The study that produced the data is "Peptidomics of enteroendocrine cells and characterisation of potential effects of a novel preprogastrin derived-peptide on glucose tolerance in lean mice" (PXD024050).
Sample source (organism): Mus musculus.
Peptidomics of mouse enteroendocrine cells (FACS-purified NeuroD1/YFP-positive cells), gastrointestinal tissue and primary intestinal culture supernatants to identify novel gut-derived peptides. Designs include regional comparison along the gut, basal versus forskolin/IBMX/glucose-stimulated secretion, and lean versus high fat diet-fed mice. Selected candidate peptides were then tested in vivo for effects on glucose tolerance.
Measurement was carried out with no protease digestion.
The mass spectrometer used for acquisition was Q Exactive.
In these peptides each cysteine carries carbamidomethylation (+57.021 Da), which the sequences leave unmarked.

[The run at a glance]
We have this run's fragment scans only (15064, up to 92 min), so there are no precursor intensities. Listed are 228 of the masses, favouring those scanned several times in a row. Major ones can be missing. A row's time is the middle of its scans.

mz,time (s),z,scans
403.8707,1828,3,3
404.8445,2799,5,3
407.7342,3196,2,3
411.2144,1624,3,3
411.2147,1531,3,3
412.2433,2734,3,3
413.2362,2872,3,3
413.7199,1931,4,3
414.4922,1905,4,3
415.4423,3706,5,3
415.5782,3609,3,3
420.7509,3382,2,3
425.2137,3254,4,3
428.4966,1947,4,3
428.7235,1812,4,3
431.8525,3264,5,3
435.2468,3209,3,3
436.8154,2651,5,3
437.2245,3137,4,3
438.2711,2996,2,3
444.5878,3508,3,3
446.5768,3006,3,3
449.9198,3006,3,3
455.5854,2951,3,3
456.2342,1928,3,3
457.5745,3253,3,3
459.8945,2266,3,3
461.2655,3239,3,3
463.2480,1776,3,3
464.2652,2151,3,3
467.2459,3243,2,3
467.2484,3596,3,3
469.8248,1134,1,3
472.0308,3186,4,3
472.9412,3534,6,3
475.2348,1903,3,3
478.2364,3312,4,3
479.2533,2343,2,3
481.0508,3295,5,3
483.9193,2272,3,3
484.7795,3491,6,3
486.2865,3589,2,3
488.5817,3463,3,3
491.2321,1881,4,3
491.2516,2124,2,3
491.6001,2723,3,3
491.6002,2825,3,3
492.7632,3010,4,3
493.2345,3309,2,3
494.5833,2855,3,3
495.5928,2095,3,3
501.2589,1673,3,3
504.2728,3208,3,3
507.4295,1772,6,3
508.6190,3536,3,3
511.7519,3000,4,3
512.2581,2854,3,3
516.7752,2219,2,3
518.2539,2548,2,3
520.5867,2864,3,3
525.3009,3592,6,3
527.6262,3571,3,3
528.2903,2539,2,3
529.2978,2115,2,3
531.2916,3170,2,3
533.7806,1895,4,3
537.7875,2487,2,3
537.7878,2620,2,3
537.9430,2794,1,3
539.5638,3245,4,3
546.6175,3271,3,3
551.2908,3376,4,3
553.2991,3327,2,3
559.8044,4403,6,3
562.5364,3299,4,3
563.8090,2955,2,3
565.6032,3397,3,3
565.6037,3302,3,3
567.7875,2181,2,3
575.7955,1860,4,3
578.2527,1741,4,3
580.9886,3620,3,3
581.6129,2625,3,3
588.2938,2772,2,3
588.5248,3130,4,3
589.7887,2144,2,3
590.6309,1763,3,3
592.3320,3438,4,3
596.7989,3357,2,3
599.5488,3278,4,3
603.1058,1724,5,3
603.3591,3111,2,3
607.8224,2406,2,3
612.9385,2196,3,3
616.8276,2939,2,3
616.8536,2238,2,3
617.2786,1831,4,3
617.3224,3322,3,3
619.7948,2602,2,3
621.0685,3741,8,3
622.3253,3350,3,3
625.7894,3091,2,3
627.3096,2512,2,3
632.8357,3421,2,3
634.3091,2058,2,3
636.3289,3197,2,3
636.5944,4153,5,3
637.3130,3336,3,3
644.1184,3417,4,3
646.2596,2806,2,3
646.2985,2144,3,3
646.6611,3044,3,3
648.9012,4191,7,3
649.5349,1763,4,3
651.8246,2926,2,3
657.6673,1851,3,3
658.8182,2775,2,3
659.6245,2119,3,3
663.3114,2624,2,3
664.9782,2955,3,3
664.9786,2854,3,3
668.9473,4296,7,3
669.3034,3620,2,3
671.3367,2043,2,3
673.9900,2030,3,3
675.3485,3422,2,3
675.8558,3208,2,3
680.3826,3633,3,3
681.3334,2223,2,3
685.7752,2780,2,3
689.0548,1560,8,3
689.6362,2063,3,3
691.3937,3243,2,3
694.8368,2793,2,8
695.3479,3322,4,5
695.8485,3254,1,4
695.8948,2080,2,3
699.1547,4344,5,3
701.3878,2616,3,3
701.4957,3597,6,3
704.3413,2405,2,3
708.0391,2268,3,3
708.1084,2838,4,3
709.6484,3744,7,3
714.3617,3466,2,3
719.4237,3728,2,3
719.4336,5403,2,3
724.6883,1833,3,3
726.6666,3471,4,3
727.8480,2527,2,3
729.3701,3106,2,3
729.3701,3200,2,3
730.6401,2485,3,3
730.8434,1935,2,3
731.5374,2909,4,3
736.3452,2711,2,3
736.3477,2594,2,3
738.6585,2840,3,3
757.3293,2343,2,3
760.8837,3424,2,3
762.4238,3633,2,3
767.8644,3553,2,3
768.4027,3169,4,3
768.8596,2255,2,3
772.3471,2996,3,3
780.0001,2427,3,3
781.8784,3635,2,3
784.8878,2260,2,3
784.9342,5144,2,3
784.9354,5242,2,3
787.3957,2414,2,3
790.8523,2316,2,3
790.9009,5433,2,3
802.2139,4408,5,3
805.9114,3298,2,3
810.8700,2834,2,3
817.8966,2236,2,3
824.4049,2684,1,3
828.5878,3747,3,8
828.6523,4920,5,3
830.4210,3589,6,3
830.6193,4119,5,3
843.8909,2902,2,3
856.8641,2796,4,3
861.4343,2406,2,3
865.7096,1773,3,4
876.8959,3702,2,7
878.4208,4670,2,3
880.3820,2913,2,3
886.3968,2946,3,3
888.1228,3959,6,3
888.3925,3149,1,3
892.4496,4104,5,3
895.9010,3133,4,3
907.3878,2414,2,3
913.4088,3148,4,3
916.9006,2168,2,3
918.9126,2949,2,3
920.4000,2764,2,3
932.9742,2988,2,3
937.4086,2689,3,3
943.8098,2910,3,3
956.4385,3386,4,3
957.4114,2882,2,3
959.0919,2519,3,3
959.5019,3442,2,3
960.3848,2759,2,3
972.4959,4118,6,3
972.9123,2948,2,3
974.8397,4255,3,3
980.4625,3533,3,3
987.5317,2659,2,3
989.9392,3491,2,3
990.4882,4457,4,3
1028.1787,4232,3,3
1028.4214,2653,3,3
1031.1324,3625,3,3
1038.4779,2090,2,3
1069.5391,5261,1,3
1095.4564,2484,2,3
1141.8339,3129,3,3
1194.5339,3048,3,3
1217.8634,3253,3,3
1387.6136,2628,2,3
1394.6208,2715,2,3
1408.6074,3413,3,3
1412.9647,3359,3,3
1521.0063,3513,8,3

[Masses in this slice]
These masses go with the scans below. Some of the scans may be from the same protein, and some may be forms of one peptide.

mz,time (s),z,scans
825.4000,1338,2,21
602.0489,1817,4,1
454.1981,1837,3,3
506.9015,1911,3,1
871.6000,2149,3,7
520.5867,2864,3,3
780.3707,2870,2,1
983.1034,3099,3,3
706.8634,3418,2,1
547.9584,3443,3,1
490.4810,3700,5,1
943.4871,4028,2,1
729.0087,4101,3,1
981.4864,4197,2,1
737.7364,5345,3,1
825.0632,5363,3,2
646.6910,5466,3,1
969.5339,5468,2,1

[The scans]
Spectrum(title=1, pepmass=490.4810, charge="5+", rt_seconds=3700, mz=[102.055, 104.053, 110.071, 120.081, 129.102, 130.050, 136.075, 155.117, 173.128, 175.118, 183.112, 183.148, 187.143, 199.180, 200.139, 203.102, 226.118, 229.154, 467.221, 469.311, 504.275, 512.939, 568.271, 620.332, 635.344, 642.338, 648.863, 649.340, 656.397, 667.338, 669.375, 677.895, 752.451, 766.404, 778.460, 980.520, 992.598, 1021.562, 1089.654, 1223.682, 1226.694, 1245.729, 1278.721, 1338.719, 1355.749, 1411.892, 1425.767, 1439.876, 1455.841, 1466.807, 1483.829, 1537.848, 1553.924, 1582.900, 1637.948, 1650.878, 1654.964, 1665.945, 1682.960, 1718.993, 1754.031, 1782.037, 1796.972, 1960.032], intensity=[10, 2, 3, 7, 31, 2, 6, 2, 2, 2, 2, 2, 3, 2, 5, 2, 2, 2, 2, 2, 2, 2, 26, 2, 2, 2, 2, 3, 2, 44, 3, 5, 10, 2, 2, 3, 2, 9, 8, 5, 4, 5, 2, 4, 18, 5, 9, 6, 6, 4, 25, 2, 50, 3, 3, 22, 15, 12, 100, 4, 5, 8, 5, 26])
Interpreted peaks:
467.221,y3 +REY
568.271,y4 +T
667.338,y5 +V
766.404,y6 +V
200.139,b2 +AK
1439.876,b14
1553.924,b15 +N
1682.960,b16 +E
1782.037,b17 +V
183.112,b2-NH3
1665.945,b16-NH3
1654.964,a16
1754.031,a17
102.055,immonium E
136.075,immonium Y
Putative IDs:
1. AKKGGEKKKGRSAINEVVTREY (90%)
Source protein: Large ribosomal subunit protein eL31 (Rpl31, P62900)

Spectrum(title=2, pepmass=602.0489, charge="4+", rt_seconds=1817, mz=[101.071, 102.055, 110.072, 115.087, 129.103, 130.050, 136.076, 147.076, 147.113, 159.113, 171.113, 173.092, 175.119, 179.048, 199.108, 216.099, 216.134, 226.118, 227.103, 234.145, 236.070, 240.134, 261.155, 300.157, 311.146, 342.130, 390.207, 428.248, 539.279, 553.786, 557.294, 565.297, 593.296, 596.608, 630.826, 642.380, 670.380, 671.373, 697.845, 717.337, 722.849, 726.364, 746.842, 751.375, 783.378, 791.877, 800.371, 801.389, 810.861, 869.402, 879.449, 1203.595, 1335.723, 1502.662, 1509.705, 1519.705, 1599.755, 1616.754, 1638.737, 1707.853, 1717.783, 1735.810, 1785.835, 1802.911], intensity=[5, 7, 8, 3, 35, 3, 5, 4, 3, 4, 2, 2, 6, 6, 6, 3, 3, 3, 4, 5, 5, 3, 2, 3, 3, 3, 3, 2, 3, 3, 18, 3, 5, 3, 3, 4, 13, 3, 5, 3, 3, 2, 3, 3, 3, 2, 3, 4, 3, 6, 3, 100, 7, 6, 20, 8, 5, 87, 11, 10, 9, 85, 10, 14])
Interpreted peaks:
147.113,y1 +K
234.145,y2 +S
751.375,y6
879.449,y7 +K
697.845,y11++
1509.705,y12 +D
1638.737,y13 +E
1735.810,y14 +P
428.248,b4
557.294,b5 +E
670.380,b6 +L
129.103,y1-H2O
216.134,y2-H2O
173.092,y3-H2O++
746.842,y12-NH3++
810.861,y13-H2O++
1717.783,y14-H2O
240.134,b2-H2O
539.279,b5-H2O
642.380,a6
300.157,internal EGL
342.130,internal PED
102.055,immonium E
Putative IDs:
1. KEGLELPEDEEEKKKMEESK (99%)
Source protein: Heat shock protein HSP 90-beta (Hsp90ab1, P11499)

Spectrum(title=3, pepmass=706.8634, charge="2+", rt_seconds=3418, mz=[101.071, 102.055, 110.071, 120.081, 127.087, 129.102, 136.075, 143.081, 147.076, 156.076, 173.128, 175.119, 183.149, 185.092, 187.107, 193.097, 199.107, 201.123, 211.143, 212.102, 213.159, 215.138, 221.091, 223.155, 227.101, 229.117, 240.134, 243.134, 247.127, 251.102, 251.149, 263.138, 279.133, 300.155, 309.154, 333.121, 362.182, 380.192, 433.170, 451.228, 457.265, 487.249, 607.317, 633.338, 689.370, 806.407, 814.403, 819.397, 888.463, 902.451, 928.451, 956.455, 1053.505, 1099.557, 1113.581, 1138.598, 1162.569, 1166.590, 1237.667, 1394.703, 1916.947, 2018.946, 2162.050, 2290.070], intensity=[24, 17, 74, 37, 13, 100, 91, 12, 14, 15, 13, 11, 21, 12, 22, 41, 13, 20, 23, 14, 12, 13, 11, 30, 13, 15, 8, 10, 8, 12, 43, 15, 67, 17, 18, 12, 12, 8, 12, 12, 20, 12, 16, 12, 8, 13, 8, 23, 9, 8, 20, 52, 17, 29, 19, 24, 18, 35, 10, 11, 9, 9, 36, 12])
Interpreted peaks:
247.127,y2 +VE
457.265,y4 +PI
806.407,y7 +PDH
1162.569,y10 +EIN
251.149,b2 +HL
380.192,b3 +E
607.317,b5 +IN
819.397,b7 +PD
956.455,b8 +H
1053.505,b9 +P
1166.590,b10 +I
633.338,b11++ +V
229.117,y2-H2O
362.182,b3-H2O
223.155,a2
1138.598,a10
102.055,immonium E
110.071,immonium H
Putative IDs:
1. HLEINPDHPIVE (99%)
Source protein: Heat shock protein HSP 90-beta (Hsp90ab1, P11499)

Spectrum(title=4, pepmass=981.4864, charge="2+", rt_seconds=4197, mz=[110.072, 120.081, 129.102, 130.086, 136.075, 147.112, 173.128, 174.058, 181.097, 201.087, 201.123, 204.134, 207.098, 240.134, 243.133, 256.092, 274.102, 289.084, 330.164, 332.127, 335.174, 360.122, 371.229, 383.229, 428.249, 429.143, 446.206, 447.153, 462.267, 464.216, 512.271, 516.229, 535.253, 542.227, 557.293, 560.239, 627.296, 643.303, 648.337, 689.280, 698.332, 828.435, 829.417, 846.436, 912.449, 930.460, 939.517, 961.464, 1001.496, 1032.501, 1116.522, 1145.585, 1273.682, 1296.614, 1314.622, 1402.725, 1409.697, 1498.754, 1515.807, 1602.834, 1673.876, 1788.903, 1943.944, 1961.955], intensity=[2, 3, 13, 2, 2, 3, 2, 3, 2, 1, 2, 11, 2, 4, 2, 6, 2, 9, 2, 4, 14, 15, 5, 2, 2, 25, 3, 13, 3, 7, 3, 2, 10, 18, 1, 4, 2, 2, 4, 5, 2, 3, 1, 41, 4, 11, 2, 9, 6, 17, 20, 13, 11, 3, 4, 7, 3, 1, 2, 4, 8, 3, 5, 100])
Interpreted peaks:
147.112,y1 +K
204.134,y2 +G
335.174,y3 +M
464.216,y4 +E
535.253,y5 +A
648.337,y6 +L
846.436,y8 +PT
961.464,y9 +D
1032.501,y10 +A
1145.585,y11 +I
1273.682,y12 +K
1402.725,y13 +E
1515.807,y14 +L
1602.834,y15 +S
1673.876,y16 +A
1788.903,y17 +D
174.058,b1 +[Acetyl]-M
289.084,b2 +D
360.122,b3 +A
447.153,b4 +S
560.239,b5 +L
689.280,b6 +E
930.460,b8 +KI
1001.496,b9 +A
1116.522,b10 +D
1314.622,b12 +PT
1498.754,b14 +LA
129.102,y1-H2O
130.086,y1-NH3
446.206,y4-H2O
828.435,y8-H2O
829.417,y8-NH3
429.143,b4-H2O
542.227,b5-H2O
912.449,b8-H2O
1296.614,b12-H2O
1409.697,b13-H2O
332.127,a3
1961.955,precursor
173.128,internal SL-CO
201.087,internal AE
201.123,internal SL
243.133,internal LE
256.092,internal DAS-H2O
274.102,internal DAS
330.164,internal SLE
371.229,internal LEK
383.229,internal PTLA
428.249,internal KIAD
512.271,internal PTLAE
Putative IDs:
1. [Acetyl]-MDASLEKIADPTLAEMGK (99%)
Source protein: Pyridoxal-dependent decarboxylase domain-containing protein 1 (Pdxdc1, Q99K01)

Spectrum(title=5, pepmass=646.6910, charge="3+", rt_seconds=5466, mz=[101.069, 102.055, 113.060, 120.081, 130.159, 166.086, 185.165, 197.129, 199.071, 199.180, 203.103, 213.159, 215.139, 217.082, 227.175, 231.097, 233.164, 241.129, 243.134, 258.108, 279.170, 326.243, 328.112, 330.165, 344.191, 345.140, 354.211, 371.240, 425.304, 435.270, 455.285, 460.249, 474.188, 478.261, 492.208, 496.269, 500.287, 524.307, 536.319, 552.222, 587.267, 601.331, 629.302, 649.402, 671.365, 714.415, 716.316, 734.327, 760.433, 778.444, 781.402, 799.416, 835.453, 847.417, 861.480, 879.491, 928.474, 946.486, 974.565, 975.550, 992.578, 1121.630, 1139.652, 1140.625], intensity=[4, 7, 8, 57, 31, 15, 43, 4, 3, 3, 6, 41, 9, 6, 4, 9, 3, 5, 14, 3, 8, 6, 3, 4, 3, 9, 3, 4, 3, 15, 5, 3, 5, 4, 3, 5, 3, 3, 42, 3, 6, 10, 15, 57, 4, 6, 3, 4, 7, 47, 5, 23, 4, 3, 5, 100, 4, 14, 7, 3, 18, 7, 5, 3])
Interpreted peaks:
166.086,y1 +F
279.170,y2 +L
435.270,y3 +R
536.319,y4 +T
649.402,y5 +L
778.444,y6 +E
879.491,y7 +T
992.578,y8 +L
1139.652,y9 +F
213.159,b2 +VL
326.243,b3 +L
455.285,b4 +E
671.365,b6 +SE
799.416,b7 +Q
946.486,b8 +F
760.433,y6-H2O
861.480,y7-H2O
974.565,y8-H2O
975.550,y8-NH3
1121.630,y9-H2O
524.307,b5-H2O
781.402,b7-H2O
928.474,b8-H2O
185.165,a2
197.129,internal LT-H2O
199.071,internal ES-H2O
199.180,internal LL-CO
203.103,internal TE-CO
215.139,internal LT
217.082,internal ES
227.175,internal LL
231.097,internal TE
243.134,internal LE
258.108,internal EQ
330.165,internal LES
345.140,internal SEQ
371.240,internal LTR
492.208,internal SEQF
102.055,immonium E
120.081,immonium F
Putative IDs:
1. VLLESEQFLTELTRLF (99%)
Source protein: Signal recognition particle 14 kDa protein (Srp14, P16254)

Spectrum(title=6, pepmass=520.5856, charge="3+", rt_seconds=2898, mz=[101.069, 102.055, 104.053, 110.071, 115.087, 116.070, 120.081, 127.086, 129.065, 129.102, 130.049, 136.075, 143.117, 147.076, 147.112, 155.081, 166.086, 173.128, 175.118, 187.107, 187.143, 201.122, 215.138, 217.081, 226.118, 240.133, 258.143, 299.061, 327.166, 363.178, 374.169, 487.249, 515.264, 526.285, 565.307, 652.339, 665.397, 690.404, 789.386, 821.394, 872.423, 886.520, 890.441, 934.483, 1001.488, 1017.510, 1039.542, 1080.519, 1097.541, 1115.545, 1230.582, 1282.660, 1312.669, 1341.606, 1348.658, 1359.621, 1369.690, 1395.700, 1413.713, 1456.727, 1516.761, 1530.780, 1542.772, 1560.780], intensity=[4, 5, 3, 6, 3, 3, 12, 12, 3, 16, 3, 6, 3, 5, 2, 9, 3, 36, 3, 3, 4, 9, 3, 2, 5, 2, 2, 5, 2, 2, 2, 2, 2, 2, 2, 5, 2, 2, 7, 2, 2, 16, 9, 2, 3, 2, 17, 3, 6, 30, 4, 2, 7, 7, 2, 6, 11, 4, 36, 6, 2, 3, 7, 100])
Interpreted peaks:
565.307,y4
652.339,y5 +S
890.441,y7 +TH
1115.545,y9 +PQ
1230.582,y10 +D
1359.621,y11 +E
201.122,b2 +SL
872.423,y7-H2O
1097.541,y9-H2O
1341.606,y11-H2O
173.128,a2
327.166,internal PQT
102.055,immonium E
110.071,immonium H
136.075,immonium Y
Putative IDs:
1. SLEDPQTHSNRIY (99%)
Source protein: Heat shock protein HSP 90-beta (Hsp90ab1, P11499)

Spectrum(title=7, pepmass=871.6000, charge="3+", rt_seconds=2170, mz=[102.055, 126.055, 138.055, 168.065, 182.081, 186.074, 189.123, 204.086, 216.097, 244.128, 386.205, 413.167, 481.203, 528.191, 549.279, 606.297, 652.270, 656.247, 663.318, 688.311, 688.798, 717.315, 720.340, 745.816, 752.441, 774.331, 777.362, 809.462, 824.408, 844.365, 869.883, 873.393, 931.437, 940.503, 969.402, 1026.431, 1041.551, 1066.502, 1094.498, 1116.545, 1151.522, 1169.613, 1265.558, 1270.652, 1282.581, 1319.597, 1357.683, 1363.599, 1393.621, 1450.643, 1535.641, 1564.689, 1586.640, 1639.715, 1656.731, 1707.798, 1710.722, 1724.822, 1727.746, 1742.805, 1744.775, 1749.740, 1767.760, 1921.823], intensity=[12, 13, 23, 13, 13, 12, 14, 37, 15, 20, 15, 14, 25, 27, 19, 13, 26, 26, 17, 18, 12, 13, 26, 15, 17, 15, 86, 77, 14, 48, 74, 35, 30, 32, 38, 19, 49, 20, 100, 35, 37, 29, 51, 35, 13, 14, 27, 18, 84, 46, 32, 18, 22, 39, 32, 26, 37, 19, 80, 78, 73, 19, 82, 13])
Interpreted peaks: none
Putative IDs: not identified

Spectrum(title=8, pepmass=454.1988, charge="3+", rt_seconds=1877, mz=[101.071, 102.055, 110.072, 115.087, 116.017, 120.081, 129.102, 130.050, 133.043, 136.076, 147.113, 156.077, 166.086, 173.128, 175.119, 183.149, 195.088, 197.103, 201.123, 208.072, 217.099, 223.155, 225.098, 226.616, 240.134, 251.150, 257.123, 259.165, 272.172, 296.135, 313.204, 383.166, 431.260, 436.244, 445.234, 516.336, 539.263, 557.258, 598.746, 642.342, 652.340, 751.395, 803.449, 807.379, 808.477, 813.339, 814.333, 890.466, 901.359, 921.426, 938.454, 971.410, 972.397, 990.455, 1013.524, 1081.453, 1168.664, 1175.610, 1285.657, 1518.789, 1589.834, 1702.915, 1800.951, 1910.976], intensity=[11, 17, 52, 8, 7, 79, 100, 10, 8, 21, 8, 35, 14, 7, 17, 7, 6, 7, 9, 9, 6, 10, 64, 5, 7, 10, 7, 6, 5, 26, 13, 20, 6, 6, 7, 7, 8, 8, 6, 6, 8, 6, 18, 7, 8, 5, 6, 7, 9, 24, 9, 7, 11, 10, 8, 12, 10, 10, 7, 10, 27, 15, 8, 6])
Interpreted peaks:
166.086,y1 +F
225.098,b2 +SH
296.135,b3 +A
383.166,b4 +S
807.379,b8
921.426,b10 +GG
1081.453,b11 +C
197.103,a2
539.263,internal PGNRGG
110.072,immonium H
120.081,immonium F
133.043,immonium C(cam)
Putative IDs:
1. SHASPGNRGGCNF (99%)
Source protein: Smoothelin (Smtn, Q921U8)

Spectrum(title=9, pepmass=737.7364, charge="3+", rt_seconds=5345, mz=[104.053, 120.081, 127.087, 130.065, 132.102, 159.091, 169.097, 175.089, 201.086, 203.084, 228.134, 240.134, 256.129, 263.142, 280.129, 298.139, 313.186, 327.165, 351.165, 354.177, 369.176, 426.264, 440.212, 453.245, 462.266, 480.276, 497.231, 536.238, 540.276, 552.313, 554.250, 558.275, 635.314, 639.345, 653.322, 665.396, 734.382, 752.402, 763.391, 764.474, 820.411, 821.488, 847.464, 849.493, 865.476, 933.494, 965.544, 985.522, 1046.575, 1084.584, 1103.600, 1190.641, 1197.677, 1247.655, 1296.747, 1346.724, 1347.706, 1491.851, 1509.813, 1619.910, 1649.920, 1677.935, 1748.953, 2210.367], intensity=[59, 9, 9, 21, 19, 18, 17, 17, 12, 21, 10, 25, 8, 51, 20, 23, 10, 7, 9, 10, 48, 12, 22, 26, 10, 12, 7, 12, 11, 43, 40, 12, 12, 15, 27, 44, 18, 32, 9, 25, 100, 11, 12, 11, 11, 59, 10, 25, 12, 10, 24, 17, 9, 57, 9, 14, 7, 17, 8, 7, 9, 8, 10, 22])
Interpreted peaks:
132.102,y1 +L
263.142,y2 +M
763.391,y6
820.411,y7 +G
933.494,y8 +I
1046.575,y9 +L
1103.600,y10 +G
1190.641,y11 +S
1247.655,y12 +G
1346.724,y13 +V
201.086,b2 +[Acetyl]-AS
298.139,b3 +P
369.176,b4 +A
440.212,b5 +A
497.231,b6 +G
554.250,b7 +G
653.322,b8 +V
865.476,b10 +VI
280.129,b3-H2O
351.165,b4-H2O
536.238,b7-H2O
635.314,b8-H2O
734.382,b9-H2O
847.464,b10-H2O
169.097,internal PA
175.089,internal AM-CO
203.084,internal AM
240.134,internal PAA
256.129,internal SPA
313.186,internal GGVV
327.165,internal SPAA
354.177,internal PAAGG
453.245,internal PAAGGV
104.053,immonium M
159.091,immonium W
Putative IDs:
1. [Acetyl]-ASPAAGGVVIVGSGLIGRSWAML (99%)
Source protein: Lambda-crystallin homolog (Cryl1, Q99KP3)

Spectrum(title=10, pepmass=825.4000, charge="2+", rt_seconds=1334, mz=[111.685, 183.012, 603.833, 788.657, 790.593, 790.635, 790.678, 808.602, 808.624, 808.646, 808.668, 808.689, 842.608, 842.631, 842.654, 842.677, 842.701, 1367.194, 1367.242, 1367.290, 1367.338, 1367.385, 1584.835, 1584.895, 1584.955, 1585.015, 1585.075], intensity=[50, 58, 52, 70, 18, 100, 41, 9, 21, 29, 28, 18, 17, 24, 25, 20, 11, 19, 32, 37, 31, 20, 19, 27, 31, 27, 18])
Interpreted peaks: none
Putative IDs: unidentified

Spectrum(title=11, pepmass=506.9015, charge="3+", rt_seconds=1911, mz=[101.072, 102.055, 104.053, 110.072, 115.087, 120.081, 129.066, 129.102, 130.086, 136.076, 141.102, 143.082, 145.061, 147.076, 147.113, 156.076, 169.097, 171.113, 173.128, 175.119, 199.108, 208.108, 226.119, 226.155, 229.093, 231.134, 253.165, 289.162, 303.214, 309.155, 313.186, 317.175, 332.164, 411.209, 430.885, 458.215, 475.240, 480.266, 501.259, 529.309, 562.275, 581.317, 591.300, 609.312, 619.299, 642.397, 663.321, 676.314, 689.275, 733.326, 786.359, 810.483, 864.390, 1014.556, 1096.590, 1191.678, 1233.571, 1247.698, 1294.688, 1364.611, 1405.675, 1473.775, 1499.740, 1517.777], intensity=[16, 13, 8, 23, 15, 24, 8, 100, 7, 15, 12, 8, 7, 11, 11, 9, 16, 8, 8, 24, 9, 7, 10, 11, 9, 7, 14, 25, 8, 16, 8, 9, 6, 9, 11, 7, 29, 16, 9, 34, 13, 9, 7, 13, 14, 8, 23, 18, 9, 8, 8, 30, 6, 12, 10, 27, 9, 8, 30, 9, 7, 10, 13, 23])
Interpreted peaks:
175.119,y1 +R
289.162,y3 +GG
475.240,y4 +W
562.275,y5 +S
619.299,y6 +G
676.314,y7 +G
733.326,y8 +G
1233.571,y15
1364.611,y16 +M
786.359,b10
458.215,y4-NH3
104.053,immonium M
Putative IDs:
1. GPMKSGGGGGGGGSWGGR (99%)
Source protein: Heterogeneous nuclear ribonucleoprotein A0 (Hnrnpa0, Q9CX86)

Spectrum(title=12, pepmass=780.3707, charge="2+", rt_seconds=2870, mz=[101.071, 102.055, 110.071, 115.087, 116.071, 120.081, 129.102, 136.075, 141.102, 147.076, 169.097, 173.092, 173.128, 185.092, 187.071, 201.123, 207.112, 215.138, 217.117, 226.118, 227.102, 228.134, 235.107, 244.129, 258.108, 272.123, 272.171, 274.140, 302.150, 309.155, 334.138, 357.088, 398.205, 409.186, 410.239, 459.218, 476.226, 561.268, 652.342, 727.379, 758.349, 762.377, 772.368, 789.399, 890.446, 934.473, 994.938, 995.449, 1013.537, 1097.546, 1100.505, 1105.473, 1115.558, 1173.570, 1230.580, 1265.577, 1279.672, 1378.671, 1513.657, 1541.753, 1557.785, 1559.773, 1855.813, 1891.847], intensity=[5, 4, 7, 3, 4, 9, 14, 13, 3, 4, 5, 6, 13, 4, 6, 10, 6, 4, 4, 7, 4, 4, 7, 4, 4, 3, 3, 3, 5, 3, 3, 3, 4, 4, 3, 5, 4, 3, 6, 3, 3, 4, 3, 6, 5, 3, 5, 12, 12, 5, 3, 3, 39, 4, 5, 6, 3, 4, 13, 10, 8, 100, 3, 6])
The same neutral mass as scan 6, at another charge and at about the same time. The peaks in common include scan 6's b2, y5, y7, y9 and y10.
Interpreted peaks:
652.342,y5
789.399,y6 +H
890.446,y7 +T
1115.558,y9 +PQ
1230.580,y10 +D
201.123,b2 +SL
995.449,b9
1265.577,b11 +NR
1378.671,b12 +I
772.368,y6-NH3
1097.546,y9-H2O
173.128,a2
101.071,immonium Q
102.055,immonium E
110.071,immonium H
136.075,immonium Y
Putative IDs:
1. SLEDPQTHSNRIY (90%)
Source protein: Heat shock protein HSP 90-beta (Hsp90ab1, P11499)

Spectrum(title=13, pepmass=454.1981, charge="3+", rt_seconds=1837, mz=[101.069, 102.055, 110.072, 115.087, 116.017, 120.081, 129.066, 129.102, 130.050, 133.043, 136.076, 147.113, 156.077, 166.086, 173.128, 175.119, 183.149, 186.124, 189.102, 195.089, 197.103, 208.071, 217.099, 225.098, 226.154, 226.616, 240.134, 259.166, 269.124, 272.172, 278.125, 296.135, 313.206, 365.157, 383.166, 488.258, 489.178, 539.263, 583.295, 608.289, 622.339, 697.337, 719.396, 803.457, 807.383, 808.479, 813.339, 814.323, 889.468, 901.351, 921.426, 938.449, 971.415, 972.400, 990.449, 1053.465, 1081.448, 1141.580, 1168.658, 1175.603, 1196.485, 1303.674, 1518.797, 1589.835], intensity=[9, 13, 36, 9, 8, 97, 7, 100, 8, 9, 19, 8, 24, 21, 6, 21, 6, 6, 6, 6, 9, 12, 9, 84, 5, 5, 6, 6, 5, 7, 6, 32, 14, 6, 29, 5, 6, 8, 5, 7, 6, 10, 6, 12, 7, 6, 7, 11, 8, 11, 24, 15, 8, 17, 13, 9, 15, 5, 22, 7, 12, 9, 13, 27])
Same precursor as scan 8. Recurring here: that scan's b2, b3, b4, b8, b10, b11 and y1.
Interpreted peaks:
166.086,y1 +F
225.098,b2 +SH
296.135,b3 +A
383.166,b4 +S
269.124,b6++ +PG
807.383,b8 +NR
921.426,b10 +GG
1081.448,b11 +C
278.125,b3-H2O
365.157,b4-H2O
197.103,a2
1053.465,a11
110.072,immonium H
120.081,immonium F
133.043,immonium C(cam)
Putative IDs:
1. SHASPGNRGGCNF (99%)
Source protein: Smoothelin (Smtn, Q921U8)

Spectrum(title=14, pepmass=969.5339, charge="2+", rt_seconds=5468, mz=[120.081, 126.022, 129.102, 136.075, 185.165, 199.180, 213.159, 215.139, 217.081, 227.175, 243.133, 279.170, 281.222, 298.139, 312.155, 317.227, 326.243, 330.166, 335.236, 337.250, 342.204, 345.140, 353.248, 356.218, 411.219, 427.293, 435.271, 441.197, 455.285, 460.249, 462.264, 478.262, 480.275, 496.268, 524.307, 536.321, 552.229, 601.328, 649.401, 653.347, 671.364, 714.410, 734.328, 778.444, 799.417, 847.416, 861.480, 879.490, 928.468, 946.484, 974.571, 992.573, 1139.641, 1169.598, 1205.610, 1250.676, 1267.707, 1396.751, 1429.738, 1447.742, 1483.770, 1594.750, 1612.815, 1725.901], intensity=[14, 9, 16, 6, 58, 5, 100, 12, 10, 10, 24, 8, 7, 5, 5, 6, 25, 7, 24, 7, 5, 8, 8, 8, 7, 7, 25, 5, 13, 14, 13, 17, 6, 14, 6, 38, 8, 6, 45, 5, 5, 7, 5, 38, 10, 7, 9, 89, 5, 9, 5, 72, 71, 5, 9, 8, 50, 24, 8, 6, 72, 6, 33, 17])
The same neutral mass as scan 5, in a different charge state and at about the same time. Recurring here: scan 5's y2, y3, y4, y5, y6, y7, y8 and y9.
Interpreted peaks:
279.170,y2 +LF
435.271,y3 +R
536.321,y4 +T
649.401,y5 +L
778.444,y6 +E
879.490,y7 +T
992.573,y8 +L
1139.641,y9 +F
1267.707,y10 +Q
1396.751,y11 +E
1483.770,y12 +S
1612.815,y13 +E
1725.901,y14 +L
213.159,b2 +VL
326.243,b3 +L
455.285,b4 +E
671.364,b6 +SE
799.417,b7 +Q
946.484,b8 +F
861.480,y7-H2O
974.571,y8-H2O
1250.676,y10-NH3
524.307,b5-H2O
653.347,b6-H2O
928.468,b8-H2O
185.165,a2
427.293,a4
199.180,internal LL-CO
215.139,internal LT
217.081,internal ES
227.175,internal LL
243.133,internal LE
312.155,internal LES-H2O
330.166,internal LES
345.140,internal SEQ
356.218,internal LLE
120.081,immonium F
Putative IDs:
1. VLLESEQFLTELTRLF (99%)
Source protein: Signal recognition particle 14 kDa protein (Srp14, P16254)

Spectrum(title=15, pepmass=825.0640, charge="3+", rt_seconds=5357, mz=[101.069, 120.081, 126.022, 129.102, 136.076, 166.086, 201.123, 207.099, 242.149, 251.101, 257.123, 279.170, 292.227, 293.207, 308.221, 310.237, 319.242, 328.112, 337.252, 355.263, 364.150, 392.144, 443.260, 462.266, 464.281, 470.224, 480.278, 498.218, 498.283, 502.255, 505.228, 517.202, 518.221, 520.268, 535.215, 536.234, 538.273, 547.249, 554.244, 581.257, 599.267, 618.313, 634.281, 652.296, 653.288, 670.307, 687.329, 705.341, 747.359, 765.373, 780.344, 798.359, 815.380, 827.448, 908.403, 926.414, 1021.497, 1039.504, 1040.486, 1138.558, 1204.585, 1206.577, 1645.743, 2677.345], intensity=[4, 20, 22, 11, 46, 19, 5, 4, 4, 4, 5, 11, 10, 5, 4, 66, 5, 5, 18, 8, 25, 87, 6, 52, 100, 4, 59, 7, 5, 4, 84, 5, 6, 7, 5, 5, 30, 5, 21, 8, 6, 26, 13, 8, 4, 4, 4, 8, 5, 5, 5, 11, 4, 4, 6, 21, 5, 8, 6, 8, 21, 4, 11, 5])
Interpreted peaks:
166.086,y1 +F
279.170,y2 +L
1204.585,y11
392.144,b3 +[Acetyl]-ADY
505.228,b4 +L
618.313,b5 +I
705.341,b6 +S
687.329,b6-H2O
364.150,a3
328.112,internal PDD
498.218,internal PDDGL
599.267,internal PDDGLT
120.081,immonium F
136.076,immonium Y
Putative IDs:
1. [Acetyl]-ADYLISGGTSYVPDDGLTAQQLF (90%)
Source protein: Inosine-5'-monophosphate dehydrogenase 2 (Impdh2, P24547)

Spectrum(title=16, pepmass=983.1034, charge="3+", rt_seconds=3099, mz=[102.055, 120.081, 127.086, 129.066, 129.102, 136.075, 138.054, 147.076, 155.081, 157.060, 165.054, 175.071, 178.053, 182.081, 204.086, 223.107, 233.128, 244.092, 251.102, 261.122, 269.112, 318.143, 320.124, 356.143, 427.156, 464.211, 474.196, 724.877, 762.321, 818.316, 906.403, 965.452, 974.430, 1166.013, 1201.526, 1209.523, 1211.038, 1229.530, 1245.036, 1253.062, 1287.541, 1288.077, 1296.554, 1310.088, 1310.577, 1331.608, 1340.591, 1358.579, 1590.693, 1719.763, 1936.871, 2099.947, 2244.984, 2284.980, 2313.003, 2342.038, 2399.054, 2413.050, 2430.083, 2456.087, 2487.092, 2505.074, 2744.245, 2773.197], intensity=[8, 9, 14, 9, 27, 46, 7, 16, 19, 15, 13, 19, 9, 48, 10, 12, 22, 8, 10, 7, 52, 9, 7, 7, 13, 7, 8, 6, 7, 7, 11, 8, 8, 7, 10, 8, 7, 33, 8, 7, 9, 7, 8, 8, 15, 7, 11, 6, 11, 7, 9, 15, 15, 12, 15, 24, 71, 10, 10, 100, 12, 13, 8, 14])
Interpreted peaks: none
Putative IDs: no reliable match

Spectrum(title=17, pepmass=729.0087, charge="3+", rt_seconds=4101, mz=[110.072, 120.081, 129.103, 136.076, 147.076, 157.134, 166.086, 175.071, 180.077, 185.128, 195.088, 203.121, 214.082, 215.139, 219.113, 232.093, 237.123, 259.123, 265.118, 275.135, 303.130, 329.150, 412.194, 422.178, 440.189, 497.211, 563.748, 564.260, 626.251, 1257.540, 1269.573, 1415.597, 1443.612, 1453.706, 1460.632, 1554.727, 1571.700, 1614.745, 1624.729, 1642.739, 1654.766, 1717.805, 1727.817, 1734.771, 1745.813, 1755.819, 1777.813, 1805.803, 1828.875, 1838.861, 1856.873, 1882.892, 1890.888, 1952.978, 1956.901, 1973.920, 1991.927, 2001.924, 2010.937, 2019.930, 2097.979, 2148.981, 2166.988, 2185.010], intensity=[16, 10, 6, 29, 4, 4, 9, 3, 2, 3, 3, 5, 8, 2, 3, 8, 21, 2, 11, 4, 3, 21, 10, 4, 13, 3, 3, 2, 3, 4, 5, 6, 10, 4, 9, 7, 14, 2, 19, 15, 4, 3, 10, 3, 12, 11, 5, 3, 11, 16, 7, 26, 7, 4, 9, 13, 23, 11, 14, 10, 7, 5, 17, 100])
Interpreted peaks:
166.086,y1 +F
329.150,y2 +Y
1882.892,y16
2010.937,y18 +GA
2097.979,y19 +S
175.071,b2 +SS
232.093,b3 +G
303.130,b4 +A
440.189,b5 +H
497.211,b6 +G
626.251,b7 +E
563.748,b12++
1443.612,b14 +MW
1571.700,b15 +K
1642.739,b16 +A
1755.819,b17 +L
1856.873,b18 +T
2019.930,b19 +Y
1727.817,y15-H2O
214.082,b3-H2O
422.178,b5-H2O
1624.729,b16-H2O
1838.861,b18-H2O
2001.924,b19-H2O
147.076,a2
275.135,a4
412.194,a5
1614.745,a16
1828.875,a18
1991.927,a19
2185.010,precursor
157.134,internal AL-CO
185.128,internal AL
195.088,internal HG
215.139,internal LT
237.123,internal TY-CO
265.118,internal TY
110.072,immonium H
120.081,immonium F
136.076,immonium Y
Putative IDs:
1. SSGAHGEEGSARMWKALTYF (99%)
Source protein: Cytochrome c oxidase subunit 6A1, mitochondrial (Cox6a1, P43024)

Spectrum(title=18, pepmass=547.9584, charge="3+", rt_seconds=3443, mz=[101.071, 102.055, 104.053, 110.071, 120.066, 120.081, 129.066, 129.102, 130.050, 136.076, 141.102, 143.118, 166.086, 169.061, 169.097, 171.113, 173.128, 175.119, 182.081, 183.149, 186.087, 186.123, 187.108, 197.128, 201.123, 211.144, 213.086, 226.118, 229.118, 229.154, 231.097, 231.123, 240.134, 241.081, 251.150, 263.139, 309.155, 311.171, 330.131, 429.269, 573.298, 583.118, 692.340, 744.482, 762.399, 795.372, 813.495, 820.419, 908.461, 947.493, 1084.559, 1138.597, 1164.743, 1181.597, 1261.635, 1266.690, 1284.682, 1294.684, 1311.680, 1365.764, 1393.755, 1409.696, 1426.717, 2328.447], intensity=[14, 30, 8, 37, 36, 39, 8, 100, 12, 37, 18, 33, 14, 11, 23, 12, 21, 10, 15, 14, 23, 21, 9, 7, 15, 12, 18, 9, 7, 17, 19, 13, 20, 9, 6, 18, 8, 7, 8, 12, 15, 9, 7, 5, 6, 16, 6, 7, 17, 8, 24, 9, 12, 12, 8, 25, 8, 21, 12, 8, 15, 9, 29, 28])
Interpreted peaks:
120.066,y1 +T
947.493,b8
1084.559,b9 +H
1181.597,b10 +P
1294.684,b11 +I
1393.755,b12 +V
102.055,y1-H2O
231.097,y2-H2O
1266.690,a11
1365.764,a12
110.071,immonium H
Putative IDs:
1. KHLEINPDHPIVET (90%)
Source protein: Heat shock protein HSP 90-beta (Hsp90ab1, P11499)

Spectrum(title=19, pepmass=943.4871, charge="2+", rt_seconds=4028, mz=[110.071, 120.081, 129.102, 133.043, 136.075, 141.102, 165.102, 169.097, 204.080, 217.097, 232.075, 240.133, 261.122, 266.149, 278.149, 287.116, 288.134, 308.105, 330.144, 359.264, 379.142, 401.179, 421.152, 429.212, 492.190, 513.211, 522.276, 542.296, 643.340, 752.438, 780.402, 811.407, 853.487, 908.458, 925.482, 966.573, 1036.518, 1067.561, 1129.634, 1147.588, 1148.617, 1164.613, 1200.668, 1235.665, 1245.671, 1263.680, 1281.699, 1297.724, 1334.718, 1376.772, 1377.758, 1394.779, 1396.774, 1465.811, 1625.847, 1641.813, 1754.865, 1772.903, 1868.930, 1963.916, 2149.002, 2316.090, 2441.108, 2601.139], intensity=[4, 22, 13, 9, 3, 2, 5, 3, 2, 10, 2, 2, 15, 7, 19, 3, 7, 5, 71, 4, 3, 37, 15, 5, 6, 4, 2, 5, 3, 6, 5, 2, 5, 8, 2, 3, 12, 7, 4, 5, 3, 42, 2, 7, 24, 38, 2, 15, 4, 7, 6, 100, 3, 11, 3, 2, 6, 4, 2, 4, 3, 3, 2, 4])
Interpreted peaks:
359.264,y3 +KVL
752.438,y6 +HQQ
853.487,y7 +T
966.573,y8 +L
1129.634,y9 +Y
1200.668,y10 +A
1297.724,y11 +P
1394.779,y12 +P
1465.811,y13 +A
1625.847,y14 +C
1772.903,y15 +F
261.122,b2 +[Acetyl]-AF
421.152,b3 +C
492.190,b4 +A
1754.865,b15
1376.772,y12-H2O
1377.758,y12-NH3
266.149,internal APP
379.142,internal FCA
429.212,internal PPAY
522.276,internal HQQK
542.296,internal PPAYL
643.340,internal PPAYLT
110.071,immonium H
120.081,immonium F
133.043,immonium C(cam)
136.075,immonium Y
Putative IDs:
1. [Acetyl]-AFCAPPAYLTHQQKVL (99%)
Source protein: NADH dehydrogenase [ubiquinone] 1 beta subcomplex subunit 9 (Ndufb9, Q9CQJ8)

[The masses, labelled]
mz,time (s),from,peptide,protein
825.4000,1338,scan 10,unknown,-
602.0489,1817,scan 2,KEGLELPEDEEEKKKMEESK,Hsp90ab1
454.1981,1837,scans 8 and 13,SHASPGNRGGCNF,Smtn
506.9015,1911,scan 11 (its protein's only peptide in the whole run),GPMKSGGGGGGGGSWGGR,Hnrnpa0 (rests on one peptide)
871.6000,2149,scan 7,unknown,-
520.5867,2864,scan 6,SLEDPQTHSNRIY,Hsp90ab1
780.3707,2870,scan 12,SLEDPQTHSNRIY,Hsp90ab1
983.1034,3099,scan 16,unknown,-
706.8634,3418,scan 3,HLEINPDHPIVE,Hsp90ab1
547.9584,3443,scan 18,KHLEINPDHPIVET,Hsp90ab1
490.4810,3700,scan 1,AKKGGEKKKGRSAINEVVTREY,Rpl31
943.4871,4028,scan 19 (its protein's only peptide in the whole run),[Acetyl]-AFCAPPAYLTHQQKVL,Ndufb9 (rests on one peptide)
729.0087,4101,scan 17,SSGAHGEEGSARMWKALTYF,Cox6a1
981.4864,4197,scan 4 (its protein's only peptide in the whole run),[Acetyl]-MDASLEKIADPTLAEMGK,Pdxdc1 (rests on one peptide)
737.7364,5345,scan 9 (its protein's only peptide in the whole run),[Acetyl]-ASPAAGGVVIVGSGLIGRSWAML,Cryl1 (rests on one peptide)
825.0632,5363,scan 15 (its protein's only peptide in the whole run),[Acetyl]-ADYLISGGTSYVPDDGLTAQQLF,Impdh2 (rests on one peptide)
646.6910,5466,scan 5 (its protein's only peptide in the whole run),VLLESEQFLTELTRLF,Srp14 (rests on one peptide)
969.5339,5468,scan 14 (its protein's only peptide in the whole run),VLLESEQFLTELTRLF,Srp14 (rests on one peptide)

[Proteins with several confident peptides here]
- Scans 2, 3, 6, 12 and 18: 4 peptides of Heat shock protein HSP 90-beta (Hsp90ab1, P11499). These scans cover residues 538-557, 624-637 and 669-681 of its 724 residues.